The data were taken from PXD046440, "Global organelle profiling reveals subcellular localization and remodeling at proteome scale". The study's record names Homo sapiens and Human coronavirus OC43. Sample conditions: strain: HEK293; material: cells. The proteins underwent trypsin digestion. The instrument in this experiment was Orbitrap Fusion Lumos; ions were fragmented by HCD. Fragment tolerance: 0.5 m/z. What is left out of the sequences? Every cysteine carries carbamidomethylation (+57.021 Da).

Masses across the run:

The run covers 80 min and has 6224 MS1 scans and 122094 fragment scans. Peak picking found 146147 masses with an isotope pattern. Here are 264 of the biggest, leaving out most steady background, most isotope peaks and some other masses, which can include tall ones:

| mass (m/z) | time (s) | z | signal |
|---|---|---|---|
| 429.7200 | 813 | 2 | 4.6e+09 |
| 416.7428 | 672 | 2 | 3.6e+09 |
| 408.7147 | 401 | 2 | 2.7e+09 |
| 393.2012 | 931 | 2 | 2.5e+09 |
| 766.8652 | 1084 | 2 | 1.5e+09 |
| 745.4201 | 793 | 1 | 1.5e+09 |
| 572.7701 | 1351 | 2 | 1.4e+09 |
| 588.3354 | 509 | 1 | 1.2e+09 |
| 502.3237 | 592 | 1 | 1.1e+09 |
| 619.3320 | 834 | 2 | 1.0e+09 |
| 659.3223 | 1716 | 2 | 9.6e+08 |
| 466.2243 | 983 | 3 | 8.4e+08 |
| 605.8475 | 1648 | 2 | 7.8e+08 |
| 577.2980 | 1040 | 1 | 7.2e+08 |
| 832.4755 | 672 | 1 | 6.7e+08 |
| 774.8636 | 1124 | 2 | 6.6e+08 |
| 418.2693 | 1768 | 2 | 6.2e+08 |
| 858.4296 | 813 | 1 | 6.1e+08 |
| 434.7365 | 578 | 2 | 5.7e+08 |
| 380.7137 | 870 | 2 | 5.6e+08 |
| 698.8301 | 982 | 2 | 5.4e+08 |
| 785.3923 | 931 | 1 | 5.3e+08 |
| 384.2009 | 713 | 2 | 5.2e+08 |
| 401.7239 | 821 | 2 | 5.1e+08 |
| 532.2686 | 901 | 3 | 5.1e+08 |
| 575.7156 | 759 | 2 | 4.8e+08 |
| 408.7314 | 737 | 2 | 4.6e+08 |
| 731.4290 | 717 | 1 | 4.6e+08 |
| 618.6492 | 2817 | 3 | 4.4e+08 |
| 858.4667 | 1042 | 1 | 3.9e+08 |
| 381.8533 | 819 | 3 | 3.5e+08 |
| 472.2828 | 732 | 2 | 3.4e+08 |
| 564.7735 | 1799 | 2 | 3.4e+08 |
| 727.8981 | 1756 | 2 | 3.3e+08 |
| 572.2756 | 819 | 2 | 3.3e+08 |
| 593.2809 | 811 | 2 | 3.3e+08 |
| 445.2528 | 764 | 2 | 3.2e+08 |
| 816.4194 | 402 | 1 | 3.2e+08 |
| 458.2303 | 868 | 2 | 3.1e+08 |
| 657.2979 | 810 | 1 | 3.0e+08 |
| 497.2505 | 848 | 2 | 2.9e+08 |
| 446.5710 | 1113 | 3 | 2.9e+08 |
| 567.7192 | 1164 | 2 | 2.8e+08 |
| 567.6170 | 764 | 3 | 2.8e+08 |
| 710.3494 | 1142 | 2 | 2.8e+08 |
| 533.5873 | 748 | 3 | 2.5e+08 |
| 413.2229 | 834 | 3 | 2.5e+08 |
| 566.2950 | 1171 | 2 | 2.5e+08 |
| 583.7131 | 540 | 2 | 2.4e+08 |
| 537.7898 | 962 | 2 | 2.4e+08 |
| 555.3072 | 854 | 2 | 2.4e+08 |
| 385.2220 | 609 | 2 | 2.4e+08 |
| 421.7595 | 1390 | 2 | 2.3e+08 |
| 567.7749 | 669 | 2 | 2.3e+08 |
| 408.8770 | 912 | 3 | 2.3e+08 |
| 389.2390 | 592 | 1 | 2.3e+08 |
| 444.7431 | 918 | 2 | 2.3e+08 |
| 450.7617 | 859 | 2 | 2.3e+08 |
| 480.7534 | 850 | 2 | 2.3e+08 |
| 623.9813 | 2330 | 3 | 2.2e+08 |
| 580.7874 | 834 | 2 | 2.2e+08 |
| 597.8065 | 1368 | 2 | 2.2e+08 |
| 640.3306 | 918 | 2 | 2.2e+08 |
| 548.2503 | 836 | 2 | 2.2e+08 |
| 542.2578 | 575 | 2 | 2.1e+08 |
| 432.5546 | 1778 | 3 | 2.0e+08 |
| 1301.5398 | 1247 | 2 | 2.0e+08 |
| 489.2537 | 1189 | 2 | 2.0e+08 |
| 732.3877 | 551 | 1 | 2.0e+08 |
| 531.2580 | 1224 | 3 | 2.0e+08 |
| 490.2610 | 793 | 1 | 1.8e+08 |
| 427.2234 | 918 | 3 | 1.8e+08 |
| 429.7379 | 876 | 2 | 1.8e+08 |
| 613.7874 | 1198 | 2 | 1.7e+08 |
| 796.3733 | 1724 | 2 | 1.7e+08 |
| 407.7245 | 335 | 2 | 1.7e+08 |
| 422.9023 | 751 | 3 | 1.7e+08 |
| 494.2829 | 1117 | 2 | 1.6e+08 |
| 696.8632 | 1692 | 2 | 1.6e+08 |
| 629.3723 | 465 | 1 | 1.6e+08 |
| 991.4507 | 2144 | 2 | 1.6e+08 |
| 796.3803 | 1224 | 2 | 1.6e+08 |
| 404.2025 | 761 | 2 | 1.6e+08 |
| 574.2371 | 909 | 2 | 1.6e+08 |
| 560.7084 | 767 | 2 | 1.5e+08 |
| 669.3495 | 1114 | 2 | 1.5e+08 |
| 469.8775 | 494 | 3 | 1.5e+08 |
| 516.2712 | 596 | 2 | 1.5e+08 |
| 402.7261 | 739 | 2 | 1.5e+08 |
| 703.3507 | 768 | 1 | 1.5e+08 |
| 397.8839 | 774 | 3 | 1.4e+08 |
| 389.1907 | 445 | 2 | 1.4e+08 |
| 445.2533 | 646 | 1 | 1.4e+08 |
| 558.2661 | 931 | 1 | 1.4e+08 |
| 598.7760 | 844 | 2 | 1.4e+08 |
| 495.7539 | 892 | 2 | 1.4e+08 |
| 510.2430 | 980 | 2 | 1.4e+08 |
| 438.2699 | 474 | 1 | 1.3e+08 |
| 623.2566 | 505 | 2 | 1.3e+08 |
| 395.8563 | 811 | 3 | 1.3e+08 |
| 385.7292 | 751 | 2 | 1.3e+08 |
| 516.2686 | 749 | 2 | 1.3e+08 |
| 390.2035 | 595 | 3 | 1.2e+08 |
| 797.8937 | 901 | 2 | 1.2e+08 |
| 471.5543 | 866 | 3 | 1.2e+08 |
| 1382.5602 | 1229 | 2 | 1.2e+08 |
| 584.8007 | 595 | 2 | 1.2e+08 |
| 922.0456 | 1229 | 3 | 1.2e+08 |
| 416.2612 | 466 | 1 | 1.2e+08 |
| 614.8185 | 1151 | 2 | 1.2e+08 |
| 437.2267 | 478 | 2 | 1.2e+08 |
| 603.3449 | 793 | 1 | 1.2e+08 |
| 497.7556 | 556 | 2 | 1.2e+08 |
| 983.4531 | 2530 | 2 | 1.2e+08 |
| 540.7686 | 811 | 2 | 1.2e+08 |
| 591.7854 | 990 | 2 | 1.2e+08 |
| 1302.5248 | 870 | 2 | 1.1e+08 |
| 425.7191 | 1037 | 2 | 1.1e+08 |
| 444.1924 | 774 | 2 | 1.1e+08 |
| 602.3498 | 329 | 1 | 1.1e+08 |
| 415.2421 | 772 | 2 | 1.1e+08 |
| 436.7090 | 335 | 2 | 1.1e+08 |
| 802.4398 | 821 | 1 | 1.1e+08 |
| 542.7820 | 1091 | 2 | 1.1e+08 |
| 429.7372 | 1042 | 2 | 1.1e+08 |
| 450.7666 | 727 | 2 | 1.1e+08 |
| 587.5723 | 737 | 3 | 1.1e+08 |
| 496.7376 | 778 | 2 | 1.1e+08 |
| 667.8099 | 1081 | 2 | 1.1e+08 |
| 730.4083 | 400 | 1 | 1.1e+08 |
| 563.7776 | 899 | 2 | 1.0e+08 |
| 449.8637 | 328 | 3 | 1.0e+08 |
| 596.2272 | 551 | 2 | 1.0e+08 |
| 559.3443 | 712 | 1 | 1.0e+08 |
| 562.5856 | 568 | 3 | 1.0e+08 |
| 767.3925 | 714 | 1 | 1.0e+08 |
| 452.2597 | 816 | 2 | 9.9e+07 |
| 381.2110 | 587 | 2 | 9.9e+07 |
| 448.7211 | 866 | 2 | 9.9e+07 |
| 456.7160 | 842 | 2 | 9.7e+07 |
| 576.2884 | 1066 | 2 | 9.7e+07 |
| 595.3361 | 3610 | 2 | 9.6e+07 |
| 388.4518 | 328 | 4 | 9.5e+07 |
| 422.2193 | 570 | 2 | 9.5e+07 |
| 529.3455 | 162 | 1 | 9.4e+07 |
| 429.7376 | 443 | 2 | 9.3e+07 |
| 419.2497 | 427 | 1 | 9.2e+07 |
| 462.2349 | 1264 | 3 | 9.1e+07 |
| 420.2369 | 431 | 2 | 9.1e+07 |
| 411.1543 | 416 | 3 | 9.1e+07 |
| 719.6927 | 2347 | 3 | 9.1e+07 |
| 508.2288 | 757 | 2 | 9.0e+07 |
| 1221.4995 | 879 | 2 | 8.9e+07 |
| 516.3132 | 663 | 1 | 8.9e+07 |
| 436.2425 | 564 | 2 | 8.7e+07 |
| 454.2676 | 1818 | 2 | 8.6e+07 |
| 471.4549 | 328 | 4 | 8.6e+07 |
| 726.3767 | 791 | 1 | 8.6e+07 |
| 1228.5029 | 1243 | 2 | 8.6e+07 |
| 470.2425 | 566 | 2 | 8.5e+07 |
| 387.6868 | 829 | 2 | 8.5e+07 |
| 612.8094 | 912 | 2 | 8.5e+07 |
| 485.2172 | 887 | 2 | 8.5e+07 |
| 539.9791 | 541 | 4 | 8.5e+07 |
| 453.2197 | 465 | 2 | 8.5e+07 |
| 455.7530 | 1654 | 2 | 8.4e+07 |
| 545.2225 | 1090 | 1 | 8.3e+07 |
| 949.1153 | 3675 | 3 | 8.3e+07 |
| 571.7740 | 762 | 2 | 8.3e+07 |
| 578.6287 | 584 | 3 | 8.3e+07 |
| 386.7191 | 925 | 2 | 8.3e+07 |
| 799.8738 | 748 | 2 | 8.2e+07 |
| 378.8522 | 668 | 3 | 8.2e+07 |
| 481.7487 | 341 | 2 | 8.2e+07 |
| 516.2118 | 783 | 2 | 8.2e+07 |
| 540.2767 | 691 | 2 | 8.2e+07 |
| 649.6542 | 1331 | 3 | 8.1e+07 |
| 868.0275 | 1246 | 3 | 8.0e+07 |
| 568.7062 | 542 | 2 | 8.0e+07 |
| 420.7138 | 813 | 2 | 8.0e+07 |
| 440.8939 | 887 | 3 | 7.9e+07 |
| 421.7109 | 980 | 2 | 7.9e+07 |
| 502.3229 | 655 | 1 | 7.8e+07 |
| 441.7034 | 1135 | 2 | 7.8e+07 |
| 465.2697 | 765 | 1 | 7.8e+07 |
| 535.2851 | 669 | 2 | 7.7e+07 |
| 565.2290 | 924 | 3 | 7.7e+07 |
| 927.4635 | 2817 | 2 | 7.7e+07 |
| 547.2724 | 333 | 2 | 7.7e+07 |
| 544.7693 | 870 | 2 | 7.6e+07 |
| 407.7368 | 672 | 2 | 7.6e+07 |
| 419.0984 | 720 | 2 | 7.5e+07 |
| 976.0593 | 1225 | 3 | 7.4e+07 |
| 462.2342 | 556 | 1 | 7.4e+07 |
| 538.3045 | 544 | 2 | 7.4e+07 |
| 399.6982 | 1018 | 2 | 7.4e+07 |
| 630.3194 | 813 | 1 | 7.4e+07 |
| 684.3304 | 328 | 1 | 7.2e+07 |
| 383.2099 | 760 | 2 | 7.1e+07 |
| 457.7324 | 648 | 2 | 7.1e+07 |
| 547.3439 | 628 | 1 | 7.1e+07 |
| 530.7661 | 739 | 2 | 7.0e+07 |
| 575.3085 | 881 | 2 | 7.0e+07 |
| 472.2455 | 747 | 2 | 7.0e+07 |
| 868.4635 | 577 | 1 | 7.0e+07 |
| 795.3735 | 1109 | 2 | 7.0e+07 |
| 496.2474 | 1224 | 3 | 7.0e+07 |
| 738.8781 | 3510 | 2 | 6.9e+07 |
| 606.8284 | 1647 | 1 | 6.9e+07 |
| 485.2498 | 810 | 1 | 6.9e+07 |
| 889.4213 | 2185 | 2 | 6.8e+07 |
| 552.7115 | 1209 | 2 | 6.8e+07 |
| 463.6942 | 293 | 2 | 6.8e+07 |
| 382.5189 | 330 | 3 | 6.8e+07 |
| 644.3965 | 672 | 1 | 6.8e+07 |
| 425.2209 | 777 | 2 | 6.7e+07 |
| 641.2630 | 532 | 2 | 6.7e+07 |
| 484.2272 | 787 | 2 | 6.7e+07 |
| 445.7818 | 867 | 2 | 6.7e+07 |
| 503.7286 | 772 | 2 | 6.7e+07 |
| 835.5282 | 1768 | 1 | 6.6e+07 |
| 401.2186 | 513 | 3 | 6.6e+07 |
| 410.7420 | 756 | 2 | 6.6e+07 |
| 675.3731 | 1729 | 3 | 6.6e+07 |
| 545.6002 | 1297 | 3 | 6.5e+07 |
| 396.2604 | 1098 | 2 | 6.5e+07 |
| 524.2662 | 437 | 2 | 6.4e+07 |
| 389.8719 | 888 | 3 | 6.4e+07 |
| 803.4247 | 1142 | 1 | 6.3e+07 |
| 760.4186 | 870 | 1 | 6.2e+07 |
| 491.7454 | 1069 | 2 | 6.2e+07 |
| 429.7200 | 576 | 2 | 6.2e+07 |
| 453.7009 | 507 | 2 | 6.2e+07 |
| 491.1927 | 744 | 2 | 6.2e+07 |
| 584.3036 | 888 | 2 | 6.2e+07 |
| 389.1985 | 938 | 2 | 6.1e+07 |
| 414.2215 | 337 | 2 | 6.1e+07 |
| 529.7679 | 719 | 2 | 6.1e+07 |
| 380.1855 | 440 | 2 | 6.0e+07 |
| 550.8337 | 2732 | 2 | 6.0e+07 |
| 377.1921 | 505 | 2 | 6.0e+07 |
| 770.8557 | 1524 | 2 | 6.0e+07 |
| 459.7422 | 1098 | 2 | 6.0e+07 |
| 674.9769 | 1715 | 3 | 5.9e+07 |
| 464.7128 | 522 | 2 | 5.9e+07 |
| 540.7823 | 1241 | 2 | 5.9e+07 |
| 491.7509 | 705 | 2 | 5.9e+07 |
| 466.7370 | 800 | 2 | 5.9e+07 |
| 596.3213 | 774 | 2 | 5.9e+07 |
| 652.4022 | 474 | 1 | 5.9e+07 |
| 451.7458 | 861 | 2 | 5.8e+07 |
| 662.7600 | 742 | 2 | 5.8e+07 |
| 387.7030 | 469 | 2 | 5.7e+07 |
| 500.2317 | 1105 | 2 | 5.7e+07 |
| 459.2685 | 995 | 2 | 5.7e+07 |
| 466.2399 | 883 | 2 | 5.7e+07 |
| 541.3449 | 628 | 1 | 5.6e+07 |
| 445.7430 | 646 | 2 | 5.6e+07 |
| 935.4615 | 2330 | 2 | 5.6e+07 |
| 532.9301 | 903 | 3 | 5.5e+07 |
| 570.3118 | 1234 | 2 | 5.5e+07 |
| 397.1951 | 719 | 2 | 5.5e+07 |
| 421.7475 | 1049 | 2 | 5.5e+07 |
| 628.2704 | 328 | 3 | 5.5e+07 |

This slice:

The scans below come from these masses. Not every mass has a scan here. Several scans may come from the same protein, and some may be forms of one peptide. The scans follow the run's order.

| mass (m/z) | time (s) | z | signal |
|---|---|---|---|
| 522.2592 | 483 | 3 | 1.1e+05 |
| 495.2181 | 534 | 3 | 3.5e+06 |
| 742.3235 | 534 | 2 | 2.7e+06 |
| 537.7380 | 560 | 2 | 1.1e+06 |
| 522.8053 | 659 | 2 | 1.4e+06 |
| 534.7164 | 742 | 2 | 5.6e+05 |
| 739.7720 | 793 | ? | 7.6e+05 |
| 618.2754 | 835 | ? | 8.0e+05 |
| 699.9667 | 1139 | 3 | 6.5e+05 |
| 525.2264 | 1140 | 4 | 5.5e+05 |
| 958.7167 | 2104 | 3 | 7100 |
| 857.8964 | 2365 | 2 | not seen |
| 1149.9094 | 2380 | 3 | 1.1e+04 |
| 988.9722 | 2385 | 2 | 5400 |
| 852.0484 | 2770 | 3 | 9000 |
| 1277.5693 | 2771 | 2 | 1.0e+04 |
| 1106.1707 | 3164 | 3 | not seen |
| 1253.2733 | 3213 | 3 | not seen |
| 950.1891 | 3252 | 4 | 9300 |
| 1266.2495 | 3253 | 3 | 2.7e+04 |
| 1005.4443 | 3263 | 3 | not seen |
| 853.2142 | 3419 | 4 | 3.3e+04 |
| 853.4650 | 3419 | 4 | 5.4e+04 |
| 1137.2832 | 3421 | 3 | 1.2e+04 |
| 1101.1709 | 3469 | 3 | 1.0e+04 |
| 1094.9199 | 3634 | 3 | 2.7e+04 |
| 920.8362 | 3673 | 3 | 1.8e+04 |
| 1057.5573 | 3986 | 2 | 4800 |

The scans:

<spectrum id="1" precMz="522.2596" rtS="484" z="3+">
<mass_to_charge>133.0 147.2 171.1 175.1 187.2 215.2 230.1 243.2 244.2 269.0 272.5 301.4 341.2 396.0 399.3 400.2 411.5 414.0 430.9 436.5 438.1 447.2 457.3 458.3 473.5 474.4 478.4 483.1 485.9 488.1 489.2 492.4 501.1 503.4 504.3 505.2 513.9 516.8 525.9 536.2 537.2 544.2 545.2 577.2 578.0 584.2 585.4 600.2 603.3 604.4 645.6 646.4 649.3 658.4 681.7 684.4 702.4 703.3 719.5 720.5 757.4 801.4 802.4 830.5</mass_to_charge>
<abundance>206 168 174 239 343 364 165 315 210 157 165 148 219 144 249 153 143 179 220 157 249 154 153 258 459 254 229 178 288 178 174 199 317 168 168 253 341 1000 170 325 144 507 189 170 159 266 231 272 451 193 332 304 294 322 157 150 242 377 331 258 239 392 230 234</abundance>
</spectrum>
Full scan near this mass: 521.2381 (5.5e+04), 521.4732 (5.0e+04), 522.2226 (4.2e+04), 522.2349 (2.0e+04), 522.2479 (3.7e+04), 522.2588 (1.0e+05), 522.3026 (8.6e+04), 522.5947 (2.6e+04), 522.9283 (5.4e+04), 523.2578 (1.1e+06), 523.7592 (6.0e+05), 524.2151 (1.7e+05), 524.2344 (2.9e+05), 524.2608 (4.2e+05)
Fragment matches: y1 at 147.2, y4 at 536.2, y5 at 649.3, y7^2 at 411.5, y3 or b3 at 399.3, y4+i at 537.2
First choice: RLEGQCTALHHDK (high, 95%)

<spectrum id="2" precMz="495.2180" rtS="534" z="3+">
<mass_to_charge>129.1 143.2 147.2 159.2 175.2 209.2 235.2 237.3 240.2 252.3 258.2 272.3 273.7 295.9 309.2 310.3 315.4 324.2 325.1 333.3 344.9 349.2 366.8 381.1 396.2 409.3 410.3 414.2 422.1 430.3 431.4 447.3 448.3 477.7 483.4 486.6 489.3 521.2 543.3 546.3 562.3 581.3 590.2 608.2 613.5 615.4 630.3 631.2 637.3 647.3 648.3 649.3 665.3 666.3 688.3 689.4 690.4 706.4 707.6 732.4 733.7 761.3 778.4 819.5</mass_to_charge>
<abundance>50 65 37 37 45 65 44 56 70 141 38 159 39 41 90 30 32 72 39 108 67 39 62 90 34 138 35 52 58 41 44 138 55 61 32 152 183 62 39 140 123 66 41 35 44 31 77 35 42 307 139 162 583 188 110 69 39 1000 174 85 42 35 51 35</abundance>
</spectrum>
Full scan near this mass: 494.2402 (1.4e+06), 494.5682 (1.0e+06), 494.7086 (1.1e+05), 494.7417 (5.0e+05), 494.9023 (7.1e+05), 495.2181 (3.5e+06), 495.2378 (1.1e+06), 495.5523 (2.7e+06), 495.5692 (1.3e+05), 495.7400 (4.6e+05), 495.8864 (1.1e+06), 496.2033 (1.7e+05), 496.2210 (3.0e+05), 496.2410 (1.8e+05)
Fragment matches: y1 at 147.2, y4 at 447.3, y5 at 562.3, y6 at 649.3, y7 at 706.4, y8 at 819.5, b3 at 309.2, b5 at 521.2, b7 at 665.3, b8 at 778.4, y1-H2O at 129.1, y2-H2O at 258.2, y7-H2O at 688.3, b6-H2O at 590.2, b7-H2O at 647.3, b9-H2O^2 at 409.3, b2 or b5-H2O^2 at 252.3, y3 or b7^2 at 333.3, parent-H2O^3 at 489.3, y4+i at 448.3, b7-H2O+i at 648.3, b7+i at 666.3, y7+i at 707.6
First choice: NHGPDSGIGSDNGEK (very high, 99%)

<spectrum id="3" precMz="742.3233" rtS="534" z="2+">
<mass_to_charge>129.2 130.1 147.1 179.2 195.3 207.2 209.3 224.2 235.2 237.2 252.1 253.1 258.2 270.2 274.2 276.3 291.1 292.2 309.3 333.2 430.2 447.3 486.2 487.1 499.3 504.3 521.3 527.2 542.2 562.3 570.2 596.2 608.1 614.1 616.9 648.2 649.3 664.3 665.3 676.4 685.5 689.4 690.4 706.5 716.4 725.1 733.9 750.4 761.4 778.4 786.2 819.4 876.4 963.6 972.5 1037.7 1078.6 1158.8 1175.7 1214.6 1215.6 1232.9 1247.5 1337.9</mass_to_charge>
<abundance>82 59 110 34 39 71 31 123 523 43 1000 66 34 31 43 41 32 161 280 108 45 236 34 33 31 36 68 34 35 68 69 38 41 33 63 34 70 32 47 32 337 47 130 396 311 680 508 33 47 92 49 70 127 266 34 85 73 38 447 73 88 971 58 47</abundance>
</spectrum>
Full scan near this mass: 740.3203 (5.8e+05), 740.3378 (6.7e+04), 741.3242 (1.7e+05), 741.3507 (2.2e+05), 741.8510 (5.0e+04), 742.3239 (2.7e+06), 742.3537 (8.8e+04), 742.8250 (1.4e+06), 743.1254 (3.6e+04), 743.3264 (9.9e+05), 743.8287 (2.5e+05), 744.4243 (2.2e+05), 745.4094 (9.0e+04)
The same neutral mass as scan 2, at another charge and at about the same time. Shared peaks include that scan's b7, b8, y1, y4, y5, y6, y7 and y8.
Fragment matches: y1 at 147.1, y2 at 276.3, y3 at 333.2, y4 at 447.3, y5 at 562.3, y6 at 649.3, y7 at 706.5, y8 at 819.4, y9 at 876.4, y10 at 963.6, y11 at 1078.6, y12 at 1175.7, y13 at 1232.9, y13^2 at 616.9, y14^2 at 685.5, b2 at 252.1, b3 at 309.3, b5 at 521.3, b7 at 665.3, b8 at 778.4, b11 at 1037.7, y1-H2O at 129.2, y2-H2O at 258.2, y7-NH3 at 689.4, y13-H2O at 1214.6, y13-NH3 at 1215.6, b2-NH3 at 235.2, b3-H2O at 291.1, b3-NH3 at 292.2, b5-NH3 at 504.3, b8-NH3 at 761.4, a2 at 224.2
First choice: NHGPDSGIGSDNGEK (very high, 99%)

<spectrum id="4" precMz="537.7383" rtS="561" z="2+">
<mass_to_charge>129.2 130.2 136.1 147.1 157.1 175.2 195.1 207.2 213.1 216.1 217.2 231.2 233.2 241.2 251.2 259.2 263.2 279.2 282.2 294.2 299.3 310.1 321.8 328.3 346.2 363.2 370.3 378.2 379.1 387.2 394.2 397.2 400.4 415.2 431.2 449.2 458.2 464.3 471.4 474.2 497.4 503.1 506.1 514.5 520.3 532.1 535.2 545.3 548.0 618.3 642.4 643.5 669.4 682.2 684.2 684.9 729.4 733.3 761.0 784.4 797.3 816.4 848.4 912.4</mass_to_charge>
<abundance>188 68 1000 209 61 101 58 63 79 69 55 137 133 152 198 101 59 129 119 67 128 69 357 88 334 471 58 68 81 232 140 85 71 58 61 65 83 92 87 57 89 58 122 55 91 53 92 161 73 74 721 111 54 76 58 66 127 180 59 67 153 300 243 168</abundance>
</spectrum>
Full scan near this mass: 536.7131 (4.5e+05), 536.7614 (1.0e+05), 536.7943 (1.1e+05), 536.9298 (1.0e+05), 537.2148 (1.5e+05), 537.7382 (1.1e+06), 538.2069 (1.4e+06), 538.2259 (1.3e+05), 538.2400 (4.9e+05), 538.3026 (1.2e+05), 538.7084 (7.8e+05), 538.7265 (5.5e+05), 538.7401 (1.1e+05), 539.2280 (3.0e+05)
Fragment matches: y1 at 175.2, y3 at 387.2, y4 at 458.2, y5 at 545.3, y6 at 642.4, y6^2 at 321.8, y7 at 729.4, y8 at 816.4, b2 at 259.2, b3 at 346.2, y1-H2O at 157.1, y3-NH3 at 370.3, b2-H2O at 241.2, b4-H2O at 415.2, a2 at 231.2, y6+i at 643.5
First choice: EESSPSAPDR (very high, 99%)

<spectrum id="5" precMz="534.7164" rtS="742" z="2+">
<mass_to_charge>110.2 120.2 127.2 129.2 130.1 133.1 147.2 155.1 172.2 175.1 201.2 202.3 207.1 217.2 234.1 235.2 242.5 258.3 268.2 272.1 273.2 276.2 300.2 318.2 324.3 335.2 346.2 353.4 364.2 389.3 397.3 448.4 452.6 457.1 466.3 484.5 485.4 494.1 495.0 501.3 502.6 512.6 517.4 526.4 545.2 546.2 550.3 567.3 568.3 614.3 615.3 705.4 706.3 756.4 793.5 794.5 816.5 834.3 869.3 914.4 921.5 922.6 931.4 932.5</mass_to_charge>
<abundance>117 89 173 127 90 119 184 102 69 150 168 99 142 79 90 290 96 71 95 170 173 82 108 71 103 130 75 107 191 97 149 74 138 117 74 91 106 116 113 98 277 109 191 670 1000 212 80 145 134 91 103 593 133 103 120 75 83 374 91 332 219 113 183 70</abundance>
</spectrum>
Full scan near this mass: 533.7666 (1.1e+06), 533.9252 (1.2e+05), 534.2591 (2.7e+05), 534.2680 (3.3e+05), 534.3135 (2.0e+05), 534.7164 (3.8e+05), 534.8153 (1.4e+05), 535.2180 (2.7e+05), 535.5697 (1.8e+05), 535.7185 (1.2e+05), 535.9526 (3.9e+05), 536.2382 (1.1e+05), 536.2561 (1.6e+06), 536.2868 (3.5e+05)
Fragment matches: y1 at 175.1, y2 at 335.2, y3 at 448.4, y4 at 545.2, y4^2 at 273.2, y5 at 705.4, y5^2 at 353.4, y6 at 834.3, y7 at 921.5, b2 at 235.2, b3 at 364.2, y2-NH3 at 318.2, b2-H2O at 217.2, b3-H2O at 346.2, a1 at 120.2, a2 at 207.1, y4+i at 546.2, y5+i at 706.3, y7+i at 922.6
First choice: M[Oxidation]SECPICR (very high, 99%)

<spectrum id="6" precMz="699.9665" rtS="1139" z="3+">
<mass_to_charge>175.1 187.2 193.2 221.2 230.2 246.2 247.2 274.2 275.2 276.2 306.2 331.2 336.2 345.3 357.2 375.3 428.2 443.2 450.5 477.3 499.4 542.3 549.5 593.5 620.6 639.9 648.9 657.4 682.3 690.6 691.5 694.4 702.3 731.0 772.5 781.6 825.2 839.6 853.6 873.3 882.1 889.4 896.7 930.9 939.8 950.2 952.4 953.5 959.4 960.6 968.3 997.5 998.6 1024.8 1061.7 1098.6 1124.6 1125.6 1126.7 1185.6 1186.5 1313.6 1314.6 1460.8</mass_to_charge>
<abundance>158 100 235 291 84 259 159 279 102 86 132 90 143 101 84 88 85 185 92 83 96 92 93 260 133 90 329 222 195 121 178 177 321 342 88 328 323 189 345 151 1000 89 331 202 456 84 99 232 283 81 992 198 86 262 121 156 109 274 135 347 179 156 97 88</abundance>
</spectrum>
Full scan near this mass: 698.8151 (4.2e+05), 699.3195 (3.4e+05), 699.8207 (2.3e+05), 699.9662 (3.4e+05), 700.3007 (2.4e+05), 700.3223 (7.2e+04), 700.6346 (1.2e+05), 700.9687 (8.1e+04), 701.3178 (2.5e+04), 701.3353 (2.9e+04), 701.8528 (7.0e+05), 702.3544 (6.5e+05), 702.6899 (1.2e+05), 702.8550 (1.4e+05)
Fragment matches: y1 at 175.1, y2 at 306.2, y3 at 443.2, y4 at 542.3, y5 at 702.3, y6 at 839.6, y8 at 997.5, y8^2 at 499.4, y9 at 1098.6, y10 at 1185.6, y10^2 at 593.5, y11 at 1313.6, y11^2 at 657.4, y12 at 1460.8, y12^2 at 731.0, y13^2 at 781.6, y14^2 at 825.2, y15^2 at 853.6, y16^2 at 882.1, y17^2 at 939.8, y18^2 at 968.3, b2 at 221.2, b3 at 336.2, b4-H2O at 375.3, b18-H2O^2 at 953.5, a2 at 193.2, y7 or b17^2 at 896.7, parent-H2O^3 at 694.4, y8+i at 998.6, y10+i at 1186.5, y11+i at 1314.6
First choice: YGDGGSTFQSTTGHCVHMR (very high, 99%)

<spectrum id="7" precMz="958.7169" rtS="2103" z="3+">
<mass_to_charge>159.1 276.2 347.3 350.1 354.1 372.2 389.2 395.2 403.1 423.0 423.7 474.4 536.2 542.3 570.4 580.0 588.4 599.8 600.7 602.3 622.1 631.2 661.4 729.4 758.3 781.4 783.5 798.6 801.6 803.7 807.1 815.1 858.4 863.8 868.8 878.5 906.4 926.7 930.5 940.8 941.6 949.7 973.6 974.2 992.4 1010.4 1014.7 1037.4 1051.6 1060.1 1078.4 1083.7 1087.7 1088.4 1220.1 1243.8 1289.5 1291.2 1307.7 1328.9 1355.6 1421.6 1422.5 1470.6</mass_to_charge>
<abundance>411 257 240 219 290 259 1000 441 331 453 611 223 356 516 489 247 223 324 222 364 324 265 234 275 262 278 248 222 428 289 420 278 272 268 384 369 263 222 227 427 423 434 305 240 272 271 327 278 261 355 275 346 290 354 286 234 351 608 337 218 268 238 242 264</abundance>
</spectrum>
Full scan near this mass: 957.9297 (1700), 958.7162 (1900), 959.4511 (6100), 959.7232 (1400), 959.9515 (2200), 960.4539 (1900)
Fragment matches: y7 at 801.6, y8 at 858.4, y9 at 973.6, y10 at 1087.7, y12 at 1307.7, y13 at 1422.5, b13 at 1289.5, b20^2 at 1037.4, y7-H2O at 783.5, b10-H2O at 878.5
First choice: RGAYGGGYGGYDDYN[Deamidated]GYNDGYGFGSDR (very low, 20%) or RGAYGGGYGGYDDYNGYNDGYGFGSDR picked at isotope +1 (very low, 15%) or another sequence or form (moderate, 65%)

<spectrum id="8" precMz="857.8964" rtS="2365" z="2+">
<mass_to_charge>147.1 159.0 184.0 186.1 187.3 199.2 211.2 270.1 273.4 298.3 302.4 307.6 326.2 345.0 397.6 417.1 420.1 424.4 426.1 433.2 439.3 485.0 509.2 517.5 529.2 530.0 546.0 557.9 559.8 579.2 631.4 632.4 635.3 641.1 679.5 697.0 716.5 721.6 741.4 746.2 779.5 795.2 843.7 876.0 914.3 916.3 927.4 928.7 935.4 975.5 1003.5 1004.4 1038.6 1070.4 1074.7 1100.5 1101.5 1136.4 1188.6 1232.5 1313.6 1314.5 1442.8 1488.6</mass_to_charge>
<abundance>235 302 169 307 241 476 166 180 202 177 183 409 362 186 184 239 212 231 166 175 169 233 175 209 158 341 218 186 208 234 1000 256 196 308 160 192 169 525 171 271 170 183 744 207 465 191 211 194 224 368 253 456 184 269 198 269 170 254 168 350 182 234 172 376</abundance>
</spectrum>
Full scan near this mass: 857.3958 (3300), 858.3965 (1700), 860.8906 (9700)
Fragment matches: y1 at 147.1, y3 at 420.1, y5 at 631.4, y6 at 746.2, y7 at 843.7, y8 at 1003.5, y12^2 at 721.6, b2 at 186.1, b3 at 273.4, y5+i at 632.4
First choice: GQSPLDLCPDPNLCK picked at isotope +1 (low, 60%) or GQ[Deamidated]SPLDLCPDPNLCK (very low, 5%) or another sequence or form (very low, 35%)

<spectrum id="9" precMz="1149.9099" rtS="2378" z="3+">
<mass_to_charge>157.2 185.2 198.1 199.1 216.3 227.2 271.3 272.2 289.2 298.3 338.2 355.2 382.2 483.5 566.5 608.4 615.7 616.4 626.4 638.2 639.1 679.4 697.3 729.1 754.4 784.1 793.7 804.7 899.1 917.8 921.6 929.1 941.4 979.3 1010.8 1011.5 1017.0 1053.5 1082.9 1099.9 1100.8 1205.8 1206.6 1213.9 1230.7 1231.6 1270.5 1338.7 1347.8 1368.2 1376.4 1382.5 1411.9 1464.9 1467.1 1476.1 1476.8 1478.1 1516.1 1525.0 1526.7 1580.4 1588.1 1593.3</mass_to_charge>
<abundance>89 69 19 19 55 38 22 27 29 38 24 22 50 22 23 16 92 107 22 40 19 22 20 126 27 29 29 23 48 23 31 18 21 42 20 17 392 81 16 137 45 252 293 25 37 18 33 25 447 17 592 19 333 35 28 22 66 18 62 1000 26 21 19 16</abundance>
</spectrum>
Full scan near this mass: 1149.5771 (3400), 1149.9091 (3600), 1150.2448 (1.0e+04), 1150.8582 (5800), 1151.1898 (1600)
Fragment matches: y10^2 at 483.5, y13 at 1230.7, y13^2 at 615.7, y15^2 at 729.1, y22^2 at 1099.9, y24^3 at 804.7, y25^2 at 1270.5, y27^2 at 1347.8, y27^3 at 899.1, y28^2 at 1376.4, y29^2 at 1411.9, y31^2 at 1525.0, y31^3 at 1017.0, b2 at 185.2, b6 at 626.4, b7 at 697.3, b8 at 754.4, y27-H2O^2 at 1338.7, y32-H2O^3 at 1053.5, b4-H2O at 382.2, b7-H2O at 679.4, a2 or y1-H2O at 157.2
First choice: ALSQPEAGPGEPDQLTASLQ[Deamidated]PEPPAPARPSAGGPR (very low, 30%) or another sequence or form (moderate, 70%)

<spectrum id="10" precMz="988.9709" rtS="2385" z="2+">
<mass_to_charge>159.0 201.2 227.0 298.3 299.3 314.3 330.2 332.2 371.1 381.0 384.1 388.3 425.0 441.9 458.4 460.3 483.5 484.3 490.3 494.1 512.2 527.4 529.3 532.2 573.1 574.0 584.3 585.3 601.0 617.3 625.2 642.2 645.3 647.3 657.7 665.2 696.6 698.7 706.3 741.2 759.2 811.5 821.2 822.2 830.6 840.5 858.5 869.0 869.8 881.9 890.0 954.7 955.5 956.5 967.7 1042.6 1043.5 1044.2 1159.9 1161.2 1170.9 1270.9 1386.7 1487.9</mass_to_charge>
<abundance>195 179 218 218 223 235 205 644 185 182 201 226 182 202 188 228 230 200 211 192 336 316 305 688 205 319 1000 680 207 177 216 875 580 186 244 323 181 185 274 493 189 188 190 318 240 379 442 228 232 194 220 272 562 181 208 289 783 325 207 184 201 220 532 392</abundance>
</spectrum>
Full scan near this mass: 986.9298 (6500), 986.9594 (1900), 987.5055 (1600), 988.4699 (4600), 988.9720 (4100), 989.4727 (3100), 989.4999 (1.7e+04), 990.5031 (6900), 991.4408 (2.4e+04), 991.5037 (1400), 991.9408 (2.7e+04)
Fragment matches: y10 at 1043.5, y13 at 1386.7, y14 at 1487.9, b5 at 490.3, b7 at 706.3, b8 at 821.2, y3-H2O at 371.1, b6-H2O at 573.1
First choice: SSEDATDDISSGNIPVLQ[Deamidated]K (very low, 30%) or SSEDATDDISSGN[Deamidated]IPVLQK (very low, 30%) or another sequence or form (low, 40%)
The doubt is over which residue is modified.

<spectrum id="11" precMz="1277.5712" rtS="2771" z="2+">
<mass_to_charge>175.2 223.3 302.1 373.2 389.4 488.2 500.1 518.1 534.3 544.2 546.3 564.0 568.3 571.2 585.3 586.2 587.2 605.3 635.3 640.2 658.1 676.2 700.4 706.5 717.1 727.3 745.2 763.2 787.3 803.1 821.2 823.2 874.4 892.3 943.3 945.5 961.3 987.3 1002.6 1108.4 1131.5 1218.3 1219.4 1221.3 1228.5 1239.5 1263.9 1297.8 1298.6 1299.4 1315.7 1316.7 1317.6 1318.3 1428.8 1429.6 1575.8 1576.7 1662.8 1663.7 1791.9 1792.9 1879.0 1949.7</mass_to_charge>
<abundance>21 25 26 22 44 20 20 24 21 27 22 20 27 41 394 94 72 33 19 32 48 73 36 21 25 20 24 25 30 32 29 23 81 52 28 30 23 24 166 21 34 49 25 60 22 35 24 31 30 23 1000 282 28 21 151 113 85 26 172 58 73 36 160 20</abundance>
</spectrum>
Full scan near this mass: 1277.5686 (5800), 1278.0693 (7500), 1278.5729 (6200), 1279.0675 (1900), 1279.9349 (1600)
Fragment matches: y3 at 389.4, y4 at 488.2, y5 at 585.3, y6 at 700.4, y7 at 787.3, y8 at 874.4, y9 at 945.5, y10 at 1002.6, y11 at 1131.5, y13 at 1315.7, y14 at 1428.8, y15 at 1575.8, y16 at 1662.8, y17 at 1791.9, y18 at 1879.0, b6 at 605.3, b7 at 676.2, b8 at 763.2, b9 at 892.3, b12 at 1239.5, y5-NH3 at 568.3, y13-H2O at 1297.8, b8-H2O at 745.2, b10-H2O at 961.3, b11-H2O at 1108.4, y5+i at 586.2, y13+i at 1316.7, y15+i at 1576.7, y16+i at 1663.7, y17+i at 1792.9
First choice: SSEDDAASESFLPSEGASSDPVTLR (very high, 99%)

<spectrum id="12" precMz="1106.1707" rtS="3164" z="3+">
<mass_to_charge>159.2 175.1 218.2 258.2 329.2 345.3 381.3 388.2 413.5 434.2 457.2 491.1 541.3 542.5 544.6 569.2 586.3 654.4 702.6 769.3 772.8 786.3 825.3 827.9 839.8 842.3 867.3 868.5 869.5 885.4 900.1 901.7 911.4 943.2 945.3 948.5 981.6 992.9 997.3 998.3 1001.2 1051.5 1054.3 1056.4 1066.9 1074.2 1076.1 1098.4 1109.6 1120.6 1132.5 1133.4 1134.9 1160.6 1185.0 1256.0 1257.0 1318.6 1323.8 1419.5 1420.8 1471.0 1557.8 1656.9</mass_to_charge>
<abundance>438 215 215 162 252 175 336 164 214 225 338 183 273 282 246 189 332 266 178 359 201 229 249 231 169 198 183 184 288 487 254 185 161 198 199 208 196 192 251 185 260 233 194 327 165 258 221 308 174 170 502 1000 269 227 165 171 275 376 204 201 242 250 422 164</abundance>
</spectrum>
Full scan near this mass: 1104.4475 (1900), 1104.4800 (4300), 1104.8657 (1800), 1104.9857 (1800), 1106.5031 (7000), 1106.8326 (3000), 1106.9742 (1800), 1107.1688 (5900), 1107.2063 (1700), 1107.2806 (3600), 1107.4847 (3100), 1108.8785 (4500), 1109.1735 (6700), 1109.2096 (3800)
Fragment matches: y2 at 218.2, y4 at 434.2, y10 at 1132.5, y11 at 1318.6, y12 at 1419.5, y18^2 at 1054.3, b2 at 258.2, b3 at 345.3, b5 at 586.3, b7 at 786.3, b12^2 at 654.4, b5-NH3 at 569.2, b7-NH3 at 769.3, b8-NH3 at 868.5, b9-NH3 at 981.6, y3-H2O or b6^2 at 329.2, y15^2 or b8-H2O at 867.3, b8 or b16^2 at 885.4, b22^2 or y22-H2O^2 at 1257.0, W immonium at 159.2
First choice: QESLQAEVIPDPM[Oxidation]EGEQTWPTEEELSEAK (high, 90%)

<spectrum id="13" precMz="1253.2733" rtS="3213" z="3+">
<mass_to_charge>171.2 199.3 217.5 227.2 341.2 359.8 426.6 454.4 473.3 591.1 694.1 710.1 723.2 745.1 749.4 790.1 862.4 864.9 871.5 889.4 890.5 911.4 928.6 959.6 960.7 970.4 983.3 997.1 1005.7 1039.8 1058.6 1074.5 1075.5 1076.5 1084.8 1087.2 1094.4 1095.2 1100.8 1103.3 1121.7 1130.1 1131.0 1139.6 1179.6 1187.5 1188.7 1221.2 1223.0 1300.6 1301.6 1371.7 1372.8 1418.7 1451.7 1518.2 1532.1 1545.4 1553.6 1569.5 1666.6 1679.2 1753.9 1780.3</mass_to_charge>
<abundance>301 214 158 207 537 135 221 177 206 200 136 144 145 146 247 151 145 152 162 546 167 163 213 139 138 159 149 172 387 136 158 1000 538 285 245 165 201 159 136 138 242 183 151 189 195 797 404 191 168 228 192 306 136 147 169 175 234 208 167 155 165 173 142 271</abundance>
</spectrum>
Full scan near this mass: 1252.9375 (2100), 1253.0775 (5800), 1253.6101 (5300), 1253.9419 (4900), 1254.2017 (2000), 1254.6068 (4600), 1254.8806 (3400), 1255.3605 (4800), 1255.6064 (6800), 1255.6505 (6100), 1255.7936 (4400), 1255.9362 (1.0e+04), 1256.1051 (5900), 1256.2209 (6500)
Fragment matches: y8 at 889.4, y10 at 1074.5, y11 at 1187.5, y12 at 1300.6, y13 at 1371.7, y28^2 at 1553.6, y30^2 at 1666.6, y32^2 at 1780.3, b17^2 at 970.4, b28-H2O^2 at 1518.2, a2 at 171.2, y8+i at 890.5, y10+i at 1075.5, y11+i at 1188.7, y12+i at 1301.6, y13+i at 1372.8
First choice: VVPENLGLQEGTHELCYNTACALIGQGQLNQAMK picked at isotope +1 (very low, 25%) or VVPENLGLQEGTHELCYN[Deamidated]TACALIGQGQLNQAMK (very low, 20%) or VVPEN[Deamidated]LGLQEGTHELCYNTACALIGQGQLNQAMK (very low, 15%) or VVPENLGLQ[Deamidated]EGTHELCYNTACALIGQGQLNQAMK (very low, 10%) or another sequence or form (very low, 30%)

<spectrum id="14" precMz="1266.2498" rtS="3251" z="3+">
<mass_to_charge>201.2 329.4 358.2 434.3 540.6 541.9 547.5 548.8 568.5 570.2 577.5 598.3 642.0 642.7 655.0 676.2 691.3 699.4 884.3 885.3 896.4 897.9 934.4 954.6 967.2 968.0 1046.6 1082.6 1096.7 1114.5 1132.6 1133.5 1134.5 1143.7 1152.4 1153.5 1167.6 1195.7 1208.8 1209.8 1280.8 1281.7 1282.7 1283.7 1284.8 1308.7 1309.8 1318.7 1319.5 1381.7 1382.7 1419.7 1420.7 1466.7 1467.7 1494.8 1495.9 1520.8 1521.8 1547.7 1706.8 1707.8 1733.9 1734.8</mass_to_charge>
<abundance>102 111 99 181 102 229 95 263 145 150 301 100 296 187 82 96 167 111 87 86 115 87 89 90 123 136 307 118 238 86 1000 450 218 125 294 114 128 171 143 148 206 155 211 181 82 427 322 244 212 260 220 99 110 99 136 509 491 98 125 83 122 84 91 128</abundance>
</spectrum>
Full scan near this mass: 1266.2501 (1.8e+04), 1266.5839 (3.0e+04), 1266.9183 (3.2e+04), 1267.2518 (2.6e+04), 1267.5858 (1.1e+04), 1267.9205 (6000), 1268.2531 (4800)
Compared with scan 12, the neutral mass is about 480.24 Da heavier. Recurring here: scan 12's y4, y10, y11 and y12.
Fragment matches: y4 at 434.3, y5 at 547.5, y8 at 934.4, y10 at 1132.6, y11 at 1318.7, y12 at 1419.7, y13 at 1547.7, y15 at 1733.9, y20^2 at 1152.4, y21^2 at 1208.8, b9 at 954.6, b10 at 1082.6, b10^2 at 541.9, b11^2 at 577.5, b12 at 1282.7, b12^2 at 642.0, b13^2 at 691.3, b14 at 1494.8, b16 at 1706.8, b18^2 at 968.0, y2-NH3 at 201.2, y10-H2O at 1114.5, b13 or b25^2 at 1381.7, y10+i at 1133.5, b12+i at 1283.7, y11+i at 1319.5, y12+i at 1420.7, b14+i at 1495.9, b16+i at 1707.8
First choice: ADPGRQESLQAEVIPDPMEGEQTWPTEEELSEAK (very high, 99%)

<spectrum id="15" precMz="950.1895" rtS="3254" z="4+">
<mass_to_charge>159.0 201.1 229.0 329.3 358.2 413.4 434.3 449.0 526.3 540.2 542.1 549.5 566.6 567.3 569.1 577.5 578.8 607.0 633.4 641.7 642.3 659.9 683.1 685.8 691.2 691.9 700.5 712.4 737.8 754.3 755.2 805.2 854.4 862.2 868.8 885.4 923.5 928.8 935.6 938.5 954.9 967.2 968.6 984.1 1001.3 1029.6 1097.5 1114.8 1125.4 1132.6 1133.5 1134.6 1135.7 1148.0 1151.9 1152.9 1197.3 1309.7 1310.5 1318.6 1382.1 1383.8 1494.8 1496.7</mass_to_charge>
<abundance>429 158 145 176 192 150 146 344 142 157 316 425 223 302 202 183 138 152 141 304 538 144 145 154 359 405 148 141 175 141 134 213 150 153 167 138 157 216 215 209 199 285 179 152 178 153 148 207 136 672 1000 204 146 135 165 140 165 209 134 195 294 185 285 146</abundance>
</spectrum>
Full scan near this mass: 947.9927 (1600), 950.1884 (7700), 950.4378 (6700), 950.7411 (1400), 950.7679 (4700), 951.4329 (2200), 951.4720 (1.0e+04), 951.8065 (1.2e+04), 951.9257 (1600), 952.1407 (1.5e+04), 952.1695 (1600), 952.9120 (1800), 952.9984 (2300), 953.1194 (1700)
Fragment matches: y4 at 434.3, y7 at 805.2, y10 at 1132.6, y11 at 1318.6, y11^2 at 659.9, y20^2 at 1151.9, b7 at 754.3, b10^2 at 542.1, b11^2 at 577.5, b12^2 at 642.3, b13^2 at 691.2, b14 at 1494.8, b25^2 at 1382.1, b27^2 at 1496.7, y2-NH3 at 201.1, y3-H2O at 329.3, W immonium at 159.0
First choice: ADPGRQESLQAEVIPDPMEGEQTWPTEEELSEAK picked at isotope +1 (moderate, 65%) or ADPGRQESLQ[Deamidated]AEVIPDPMEGEQTWPTEEELSEAK (very low, 10%) or ADPGRQ[Deamidated]ESLQAEVIPDPMEGEQTWPTEEELSEAK (very low, 5%) or another sequence or form (very low, 20%)

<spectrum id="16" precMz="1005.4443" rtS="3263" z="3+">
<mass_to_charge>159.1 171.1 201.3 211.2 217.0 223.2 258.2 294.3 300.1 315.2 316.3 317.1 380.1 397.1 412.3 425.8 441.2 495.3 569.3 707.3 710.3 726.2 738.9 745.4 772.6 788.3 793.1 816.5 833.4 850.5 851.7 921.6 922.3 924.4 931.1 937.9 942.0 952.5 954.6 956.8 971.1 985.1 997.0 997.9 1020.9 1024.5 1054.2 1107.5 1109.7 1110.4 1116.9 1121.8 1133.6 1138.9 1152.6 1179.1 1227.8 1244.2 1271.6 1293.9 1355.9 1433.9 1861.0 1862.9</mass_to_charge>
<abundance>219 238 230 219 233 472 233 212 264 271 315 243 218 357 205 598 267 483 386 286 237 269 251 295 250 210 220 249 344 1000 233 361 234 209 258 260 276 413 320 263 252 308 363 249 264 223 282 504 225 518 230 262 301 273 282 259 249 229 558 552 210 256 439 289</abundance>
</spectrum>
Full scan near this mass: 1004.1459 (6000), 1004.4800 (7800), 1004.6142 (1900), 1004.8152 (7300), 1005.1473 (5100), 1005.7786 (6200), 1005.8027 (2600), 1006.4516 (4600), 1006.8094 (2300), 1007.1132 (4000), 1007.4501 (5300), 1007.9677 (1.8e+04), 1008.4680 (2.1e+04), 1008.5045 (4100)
Fragment matches: y3 at 441.2, y4 at 569.3, y7 at 850.5, y7^2 at 425.8, y8 at 921.6, y9 at 1107.5, y11 at 1433.9, y15 at 1861.0, y15^2 at 931.1, y18^2 at 1109.7, b3 at 380.1, b4 at 495.3, b23^2 at 1355.9, y7-NH3 at 833.4, y12-H2O^2 at 772.6, a2 at 223.2, W immonium at 159.1
First choice: SYEDMIGEEVPSDQYYWAPLAQHER picked at isotope +1 (high, 85%) or another sequence or form (very low, 15%)

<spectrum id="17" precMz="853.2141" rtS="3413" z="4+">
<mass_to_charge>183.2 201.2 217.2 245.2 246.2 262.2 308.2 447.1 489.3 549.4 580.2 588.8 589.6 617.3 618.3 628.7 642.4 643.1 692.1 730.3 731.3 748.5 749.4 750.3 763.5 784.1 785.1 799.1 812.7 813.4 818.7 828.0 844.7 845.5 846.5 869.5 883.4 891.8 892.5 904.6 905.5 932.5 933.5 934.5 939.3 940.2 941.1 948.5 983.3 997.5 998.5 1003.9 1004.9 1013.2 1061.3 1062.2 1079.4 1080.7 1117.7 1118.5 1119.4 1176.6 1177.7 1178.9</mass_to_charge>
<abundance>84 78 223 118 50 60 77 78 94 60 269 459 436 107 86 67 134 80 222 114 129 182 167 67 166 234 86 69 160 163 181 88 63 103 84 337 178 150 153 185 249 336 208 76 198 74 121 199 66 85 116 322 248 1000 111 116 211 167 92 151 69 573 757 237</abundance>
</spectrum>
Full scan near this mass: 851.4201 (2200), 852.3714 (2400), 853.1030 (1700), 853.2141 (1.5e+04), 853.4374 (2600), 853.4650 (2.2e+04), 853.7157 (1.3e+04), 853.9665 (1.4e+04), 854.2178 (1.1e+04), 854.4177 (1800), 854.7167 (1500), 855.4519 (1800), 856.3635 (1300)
Fragment matches: y2 at 262.2, y4 at 489.3, y5 at 617.3, y6 at 730.3, y7 at 845.5, y8 at 932.5, y10 at 1176.6, y10^2 at 588.8, b5 at 549.4, b15^2 at 812.7, b16^2 at 869.5, b17^2 at 904.6, b20^2 at 1061.3, b21^2 at 1117.7, y2-NH3 or y4^2 at 245.2, y9 or b30^3 at 1079.4, y8+i at 933.5
First choice: KLPPLPSLTSQPHQVLASEPIPFSDLQQVSR (very high, 98%)

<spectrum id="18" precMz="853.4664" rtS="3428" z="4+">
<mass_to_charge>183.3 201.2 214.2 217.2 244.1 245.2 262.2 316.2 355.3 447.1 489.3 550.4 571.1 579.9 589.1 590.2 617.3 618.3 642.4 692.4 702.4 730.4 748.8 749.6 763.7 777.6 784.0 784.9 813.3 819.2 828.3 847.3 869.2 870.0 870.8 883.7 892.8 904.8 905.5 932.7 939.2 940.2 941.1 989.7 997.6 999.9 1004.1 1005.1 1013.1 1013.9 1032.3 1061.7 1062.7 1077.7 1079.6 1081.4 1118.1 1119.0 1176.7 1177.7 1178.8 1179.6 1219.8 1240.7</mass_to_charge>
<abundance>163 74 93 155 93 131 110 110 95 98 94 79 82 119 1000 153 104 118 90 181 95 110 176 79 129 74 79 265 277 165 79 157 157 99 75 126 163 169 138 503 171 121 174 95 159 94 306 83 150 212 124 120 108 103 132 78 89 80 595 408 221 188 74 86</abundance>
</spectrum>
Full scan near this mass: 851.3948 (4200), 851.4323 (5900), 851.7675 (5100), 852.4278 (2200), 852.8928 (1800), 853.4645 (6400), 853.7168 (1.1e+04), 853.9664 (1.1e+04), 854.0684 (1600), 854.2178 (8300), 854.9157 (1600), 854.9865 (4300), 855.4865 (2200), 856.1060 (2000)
Fragment matches: y2 at 262.2, y4 at 489.3, y5 at 617.3, y6 at 730.4, y8 at 932.7, y9 at 1079.6, y10 at 1176.7, y10^2 at 589.1, b14^2 at 763.7, b15^2 at 813.3, b17^2 at 905.5, b19^2 at 1013.1, b21^2 at 1118.1, y2-H2O at 244.1, b19-H2O^2 at 1004.1, a2 at 214.2, y4^2 or y2-NH3 at 245.2, b20^2 or y9-H2O at 1061.7, y10+i at 1177.7
First choice: KLPPLPSLTSQ[Deamidated]PHQVLASEPIPFSDLQQVSR (very low, 15%) or KLPPLPSLTSQPHQ[Deamidated]VLASEPIPFSDLQQVSR (very low, 15%) or another sequence or form (moderate, 70%)
The doubt is over which residue is modified.

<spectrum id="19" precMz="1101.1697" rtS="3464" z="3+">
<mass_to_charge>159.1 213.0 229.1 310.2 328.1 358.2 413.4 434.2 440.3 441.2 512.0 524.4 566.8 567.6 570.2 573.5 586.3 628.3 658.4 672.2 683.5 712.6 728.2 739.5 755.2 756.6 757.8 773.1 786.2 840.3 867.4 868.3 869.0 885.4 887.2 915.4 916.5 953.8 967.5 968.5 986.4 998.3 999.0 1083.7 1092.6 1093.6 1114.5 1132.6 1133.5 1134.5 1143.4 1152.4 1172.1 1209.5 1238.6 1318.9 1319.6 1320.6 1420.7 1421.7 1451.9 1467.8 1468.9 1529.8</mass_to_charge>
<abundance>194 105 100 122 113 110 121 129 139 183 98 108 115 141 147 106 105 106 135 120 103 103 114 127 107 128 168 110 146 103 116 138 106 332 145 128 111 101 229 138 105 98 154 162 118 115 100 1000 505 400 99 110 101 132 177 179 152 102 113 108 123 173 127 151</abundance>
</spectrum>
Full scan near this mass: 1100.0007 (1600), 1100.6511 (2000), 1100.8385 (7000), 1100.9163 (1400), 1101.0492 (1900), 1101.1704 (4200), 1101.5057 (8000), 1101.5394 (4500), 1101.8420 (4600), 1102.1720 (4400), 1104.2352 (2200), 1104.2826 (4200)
Fragment matches: y4 at 434.2, y10 at 1132.6, y10^2 at 566.8, y11 at 1318.9, y20^2 at 1152.4, b5 at 586.3, b8 at 885.4, y6-H2O at 658.4, y10-H2O at 1114.5, y13-H2O at 1529.8, b3-NH3 at 328.1, b4-H2O at 440.3, b4-NH3 at 441.2, b13-H2O at 1420.7, y15^2 or b8-H2O at 867.4, W immonium at 159.1, b13-H2O+i at 1421.7
First choice: QESLQAEVIPDPMEGEQTWPTEEELSEAK picked at isotope +1 (low, 50%) or QESLQAEVIPDPMEGEQ[Deamidated]TWPTEEELSEAK (very low, 30%) or another sequence or form (very low, 20%)
Deamidation and a 13C precursor both add about 1 Da.

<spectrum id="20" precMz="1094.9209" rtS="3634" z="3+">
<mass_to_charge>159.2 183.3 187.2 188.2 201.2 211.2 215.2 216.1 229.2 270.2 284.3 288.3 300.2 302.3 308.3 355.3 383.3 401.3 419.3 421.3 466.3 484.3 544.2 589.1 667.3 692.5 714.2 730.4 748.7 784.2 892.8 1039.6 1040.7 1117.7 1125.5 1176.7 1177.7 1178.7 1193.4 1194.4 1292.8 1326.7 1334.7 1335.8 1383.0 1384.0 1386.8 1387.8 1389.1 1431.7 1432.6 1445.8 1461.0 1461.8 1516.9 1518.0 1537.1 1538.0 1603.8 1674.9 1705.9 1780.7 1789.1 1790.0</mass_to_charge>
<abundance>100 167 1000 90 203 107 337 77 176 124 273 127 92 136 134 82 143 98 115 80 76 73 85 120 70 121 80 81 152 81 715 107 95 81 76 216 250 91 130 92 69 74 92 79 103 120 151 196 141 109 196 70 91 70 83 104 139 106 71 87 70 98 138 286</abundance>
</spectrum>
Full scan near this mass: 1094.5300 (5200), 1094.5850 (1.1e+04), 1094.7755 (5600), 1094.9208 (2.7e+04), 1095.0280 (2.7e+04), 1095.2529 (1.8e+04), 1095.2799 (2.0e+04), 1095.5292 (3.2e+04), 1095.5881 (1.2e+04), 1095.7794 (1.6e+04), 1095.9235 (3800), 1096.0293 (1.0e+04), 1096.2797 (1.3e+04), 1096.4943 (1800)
Fragment matches: y10 at 1177.7, y12 at 1387.8, y13 at 1516.9, y14 at 1603.8, y15 at 1674.9, y20^2 at 1125.5, y26^2 at 1431.7, y28^2 at 1537.1, b2 at 211.2, b3 at 308.3, b4 at 421.3, b14^2 at 748.7, a2 at 183.3, y10+i at 1178.7
First choice: LPPLPSLTSQPHQVLASEPIPFSDLQQ[Deamidated]VSR (very low, 20%) or LPPLPSLTSQPHQVLASEPIPFSDLQ[Deamidated]QVSR (very low, 15%) or another sequence or form (moderate, 65%)
The doubt is over which residue is modified.

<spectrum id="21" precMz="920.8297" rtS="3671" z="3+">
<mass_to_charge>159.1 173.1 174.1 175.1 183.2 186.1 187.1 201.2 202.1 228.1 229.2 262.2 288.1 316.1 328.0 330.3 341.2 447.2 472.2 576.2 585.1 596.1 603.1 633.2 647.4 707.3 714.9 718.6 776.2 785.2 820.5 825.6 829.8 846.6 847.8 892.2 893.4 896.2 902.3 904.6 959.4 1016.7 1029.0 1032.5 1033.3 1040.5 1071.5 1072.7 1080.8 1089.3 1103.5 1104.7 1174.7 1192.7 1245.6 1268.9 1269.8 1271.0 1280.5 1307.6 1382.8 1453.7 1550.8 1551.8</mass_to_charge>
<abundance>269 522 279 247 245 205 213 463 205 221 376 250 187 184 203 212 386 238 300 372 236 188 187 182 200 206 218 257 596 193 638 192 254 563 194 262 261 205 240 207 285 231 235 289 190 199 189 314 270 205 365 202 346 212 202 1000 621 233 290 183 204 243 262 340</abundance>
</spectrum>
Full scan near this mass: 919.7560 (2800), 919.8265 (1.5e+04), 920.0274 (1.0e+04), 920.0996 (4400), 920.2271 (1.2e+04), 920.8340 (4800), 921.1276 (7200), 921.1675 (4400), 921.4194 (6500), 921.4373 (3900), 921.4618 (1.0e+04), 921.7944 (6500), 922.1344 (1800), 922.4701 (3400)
Fragment matches: y4 at 576.2, y5 at 647.4, y6 at 718.6, y7 at 846.6, y8 at 959.4, y9 at 1072.7, y11 at 1268.9, y19^2 at 1080.8, y23^2 at 1280.5, b2 at 201.2, b5 at 472.2, b9 at 902.3, b2-H2O at 183.2, b4-H2O at 341.2, b17-H2O^2 at 892.2, a2 at 173.1, y11+i at 1269.8
First choice: ISASLQSQSPEHLLPVLIQAAQLCR picked at isotope +1 (moderate, 80%) or another sequence or form (very low, 20%)

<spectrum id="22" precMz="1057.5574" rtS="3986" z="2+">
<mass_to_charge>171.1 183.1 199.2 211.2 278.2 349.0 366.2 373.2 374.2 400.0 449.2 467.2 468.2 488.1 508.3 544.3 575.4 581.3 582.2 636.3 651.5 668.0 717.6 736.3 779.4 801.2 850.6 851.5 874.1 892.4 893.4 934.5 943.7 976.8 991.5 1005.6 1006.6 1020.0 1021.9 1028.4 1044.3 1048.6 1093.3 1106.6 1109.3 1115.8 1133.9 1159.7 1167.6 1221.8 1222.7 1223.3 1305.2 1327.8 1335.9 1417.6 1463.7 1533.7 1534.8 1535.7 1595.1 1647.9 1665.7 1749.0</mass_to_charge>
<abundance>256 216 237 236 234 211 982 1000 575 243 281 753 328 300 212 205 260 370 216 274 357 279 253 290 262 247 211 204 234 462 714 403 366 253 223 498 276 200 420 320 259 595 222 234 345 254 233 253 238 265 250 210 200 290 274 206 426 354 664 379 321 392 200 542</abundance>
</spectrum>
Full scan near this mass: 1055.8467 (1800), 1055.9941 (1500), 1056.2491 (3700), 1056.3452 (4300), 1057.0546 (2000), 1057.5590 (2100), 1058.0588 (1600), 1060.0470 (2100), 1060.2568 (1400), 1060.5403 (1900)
Fragment matches: no ion series assigned
First choice: no confident match

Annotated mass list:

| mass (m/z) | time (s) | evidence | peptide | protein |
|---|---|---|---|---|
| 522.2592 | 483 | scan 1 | RLEGQCTALHHDK | CRACR2A |
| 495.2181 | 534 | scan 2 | NHGPDSGIGSDNGEK | LRCH2 |
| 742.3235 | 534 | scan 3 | NHGPDSGIGSDNGEK | LRCH2 |
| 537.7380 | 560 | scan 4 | EESSPSAPDR | CRACR2A |
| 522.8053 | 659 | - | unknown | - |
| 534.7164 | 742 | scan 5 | M[Oxidation]SECPICR | MIB1 (or a close relative) |
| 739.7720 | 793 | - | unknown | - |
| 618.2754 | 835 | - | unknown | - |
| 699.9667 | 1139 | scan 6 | YGDGGSTFQSTTGHCVHMR | HNRNPH1 |
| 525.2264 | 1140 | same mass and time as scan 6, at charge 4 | YGDGGSTFQSTTGHCVHMR | HNRNPH1 |
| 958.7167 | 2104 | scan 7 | RGAYGGGYGGYDDYN[Deamidated]GYNDGYGFGSDR (only a guess) | HNRNPH1, if the peptide is right |
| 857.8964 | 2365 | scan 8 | GQSPLDLCPDPNLCK picked at isotope +1 (uncertain) | MIB1, if the peptide is right |
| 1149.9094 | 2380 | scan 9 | ALSQPEAGPGEPDQLTASLQ[Deamidated]PEPPAPARPSAGGPR (only a guess) | AMFR, if the peptide is right |
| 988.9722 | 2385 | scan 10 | SSEDATDDISSGNIPVLQ[Deamidated]K (only a guess) | MIB1, if the peptide is right |
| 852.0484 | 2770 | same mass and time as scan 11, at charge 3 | SSEDDAASESFLPSEGASSDPVTLR | AMFR |
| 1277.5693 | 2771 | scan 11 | SSEDDAASESFLPSEGASSDPVTLR | AMFR |
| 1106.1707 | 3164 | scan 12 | QESLQAEVIPDPM[Oxidation]EGEQTWPTEEELSEAK | TSR1 |
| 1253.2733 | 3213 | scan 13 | VVPENLGLQEGTHELCYNTACALIGQGQLNQAMK picked at isotope +1 (only a guess) | SRP72, if the peptide is right |
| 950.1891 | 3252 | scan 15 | ADPGRQESLQAEVIPDPMEGEQTWPTEEELSEAK picked at isotope +1 (modification uncertain) | TSR1 |
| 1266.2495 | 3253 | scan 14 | ADPGRQESLQAEVIPDPMEGEQTWPTEEELSEAK | TSR1 |
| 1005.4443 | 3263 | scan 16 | SYEDMIGEEVPSDQYYWAPLAQHER picked at isotope +1 | CTNND1 |
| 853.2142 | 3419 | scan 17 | KLPPLPSLTSQPHQVLASEPIPFSDLQQVSR | LAMTOR1 |
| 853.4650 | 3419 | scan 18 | KLPPLPSLTSQ[Deamidated]PHQVLASEPIPFSDLQQVSR (only a guess) | LAMTOR1, if the peptide is right |
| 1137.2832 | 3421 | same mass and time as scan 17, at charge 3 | KLPPLPSLTSQPHQVLASEPIPFSDLQQVSR | LAMTOR1 |
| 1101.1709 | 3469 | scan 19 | QESLQAEVIPDPMEGEQTWPTEEELSEAK picked at isotope +1 (only a guess) | TSR1, if the peptide is right |
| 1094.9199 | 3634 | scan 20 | LPPLPSLTSQPHQVLASEPIPFSDLQQ[Deamidated]VSR (only a guess) | LAMTOR1, if the peptide is right |
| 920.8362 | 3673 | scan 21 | ISASLQSQSPEHLLPVLIQAAQLCR picked at isotope +1 (uncertain) | SRP72, if the peptide is right |
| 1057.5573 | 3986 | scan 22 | unknown | - |

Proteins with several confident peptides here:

- Scans 1 and 4: 2 peptides of EF-hand calcium-binding domain-containing protein 4B (CRACR2A, Q9BSW2). These scans cover residues 286-298 and 535-544 of its 731 residues.
- Scans 12, 14 and 15: 2 peptides of Pre-rRNA-processing protein TSR1 homolog (TSR1, Q2NL82). These scans cover residues 347-380 of its 804 residues. Scan 19 may belong here too.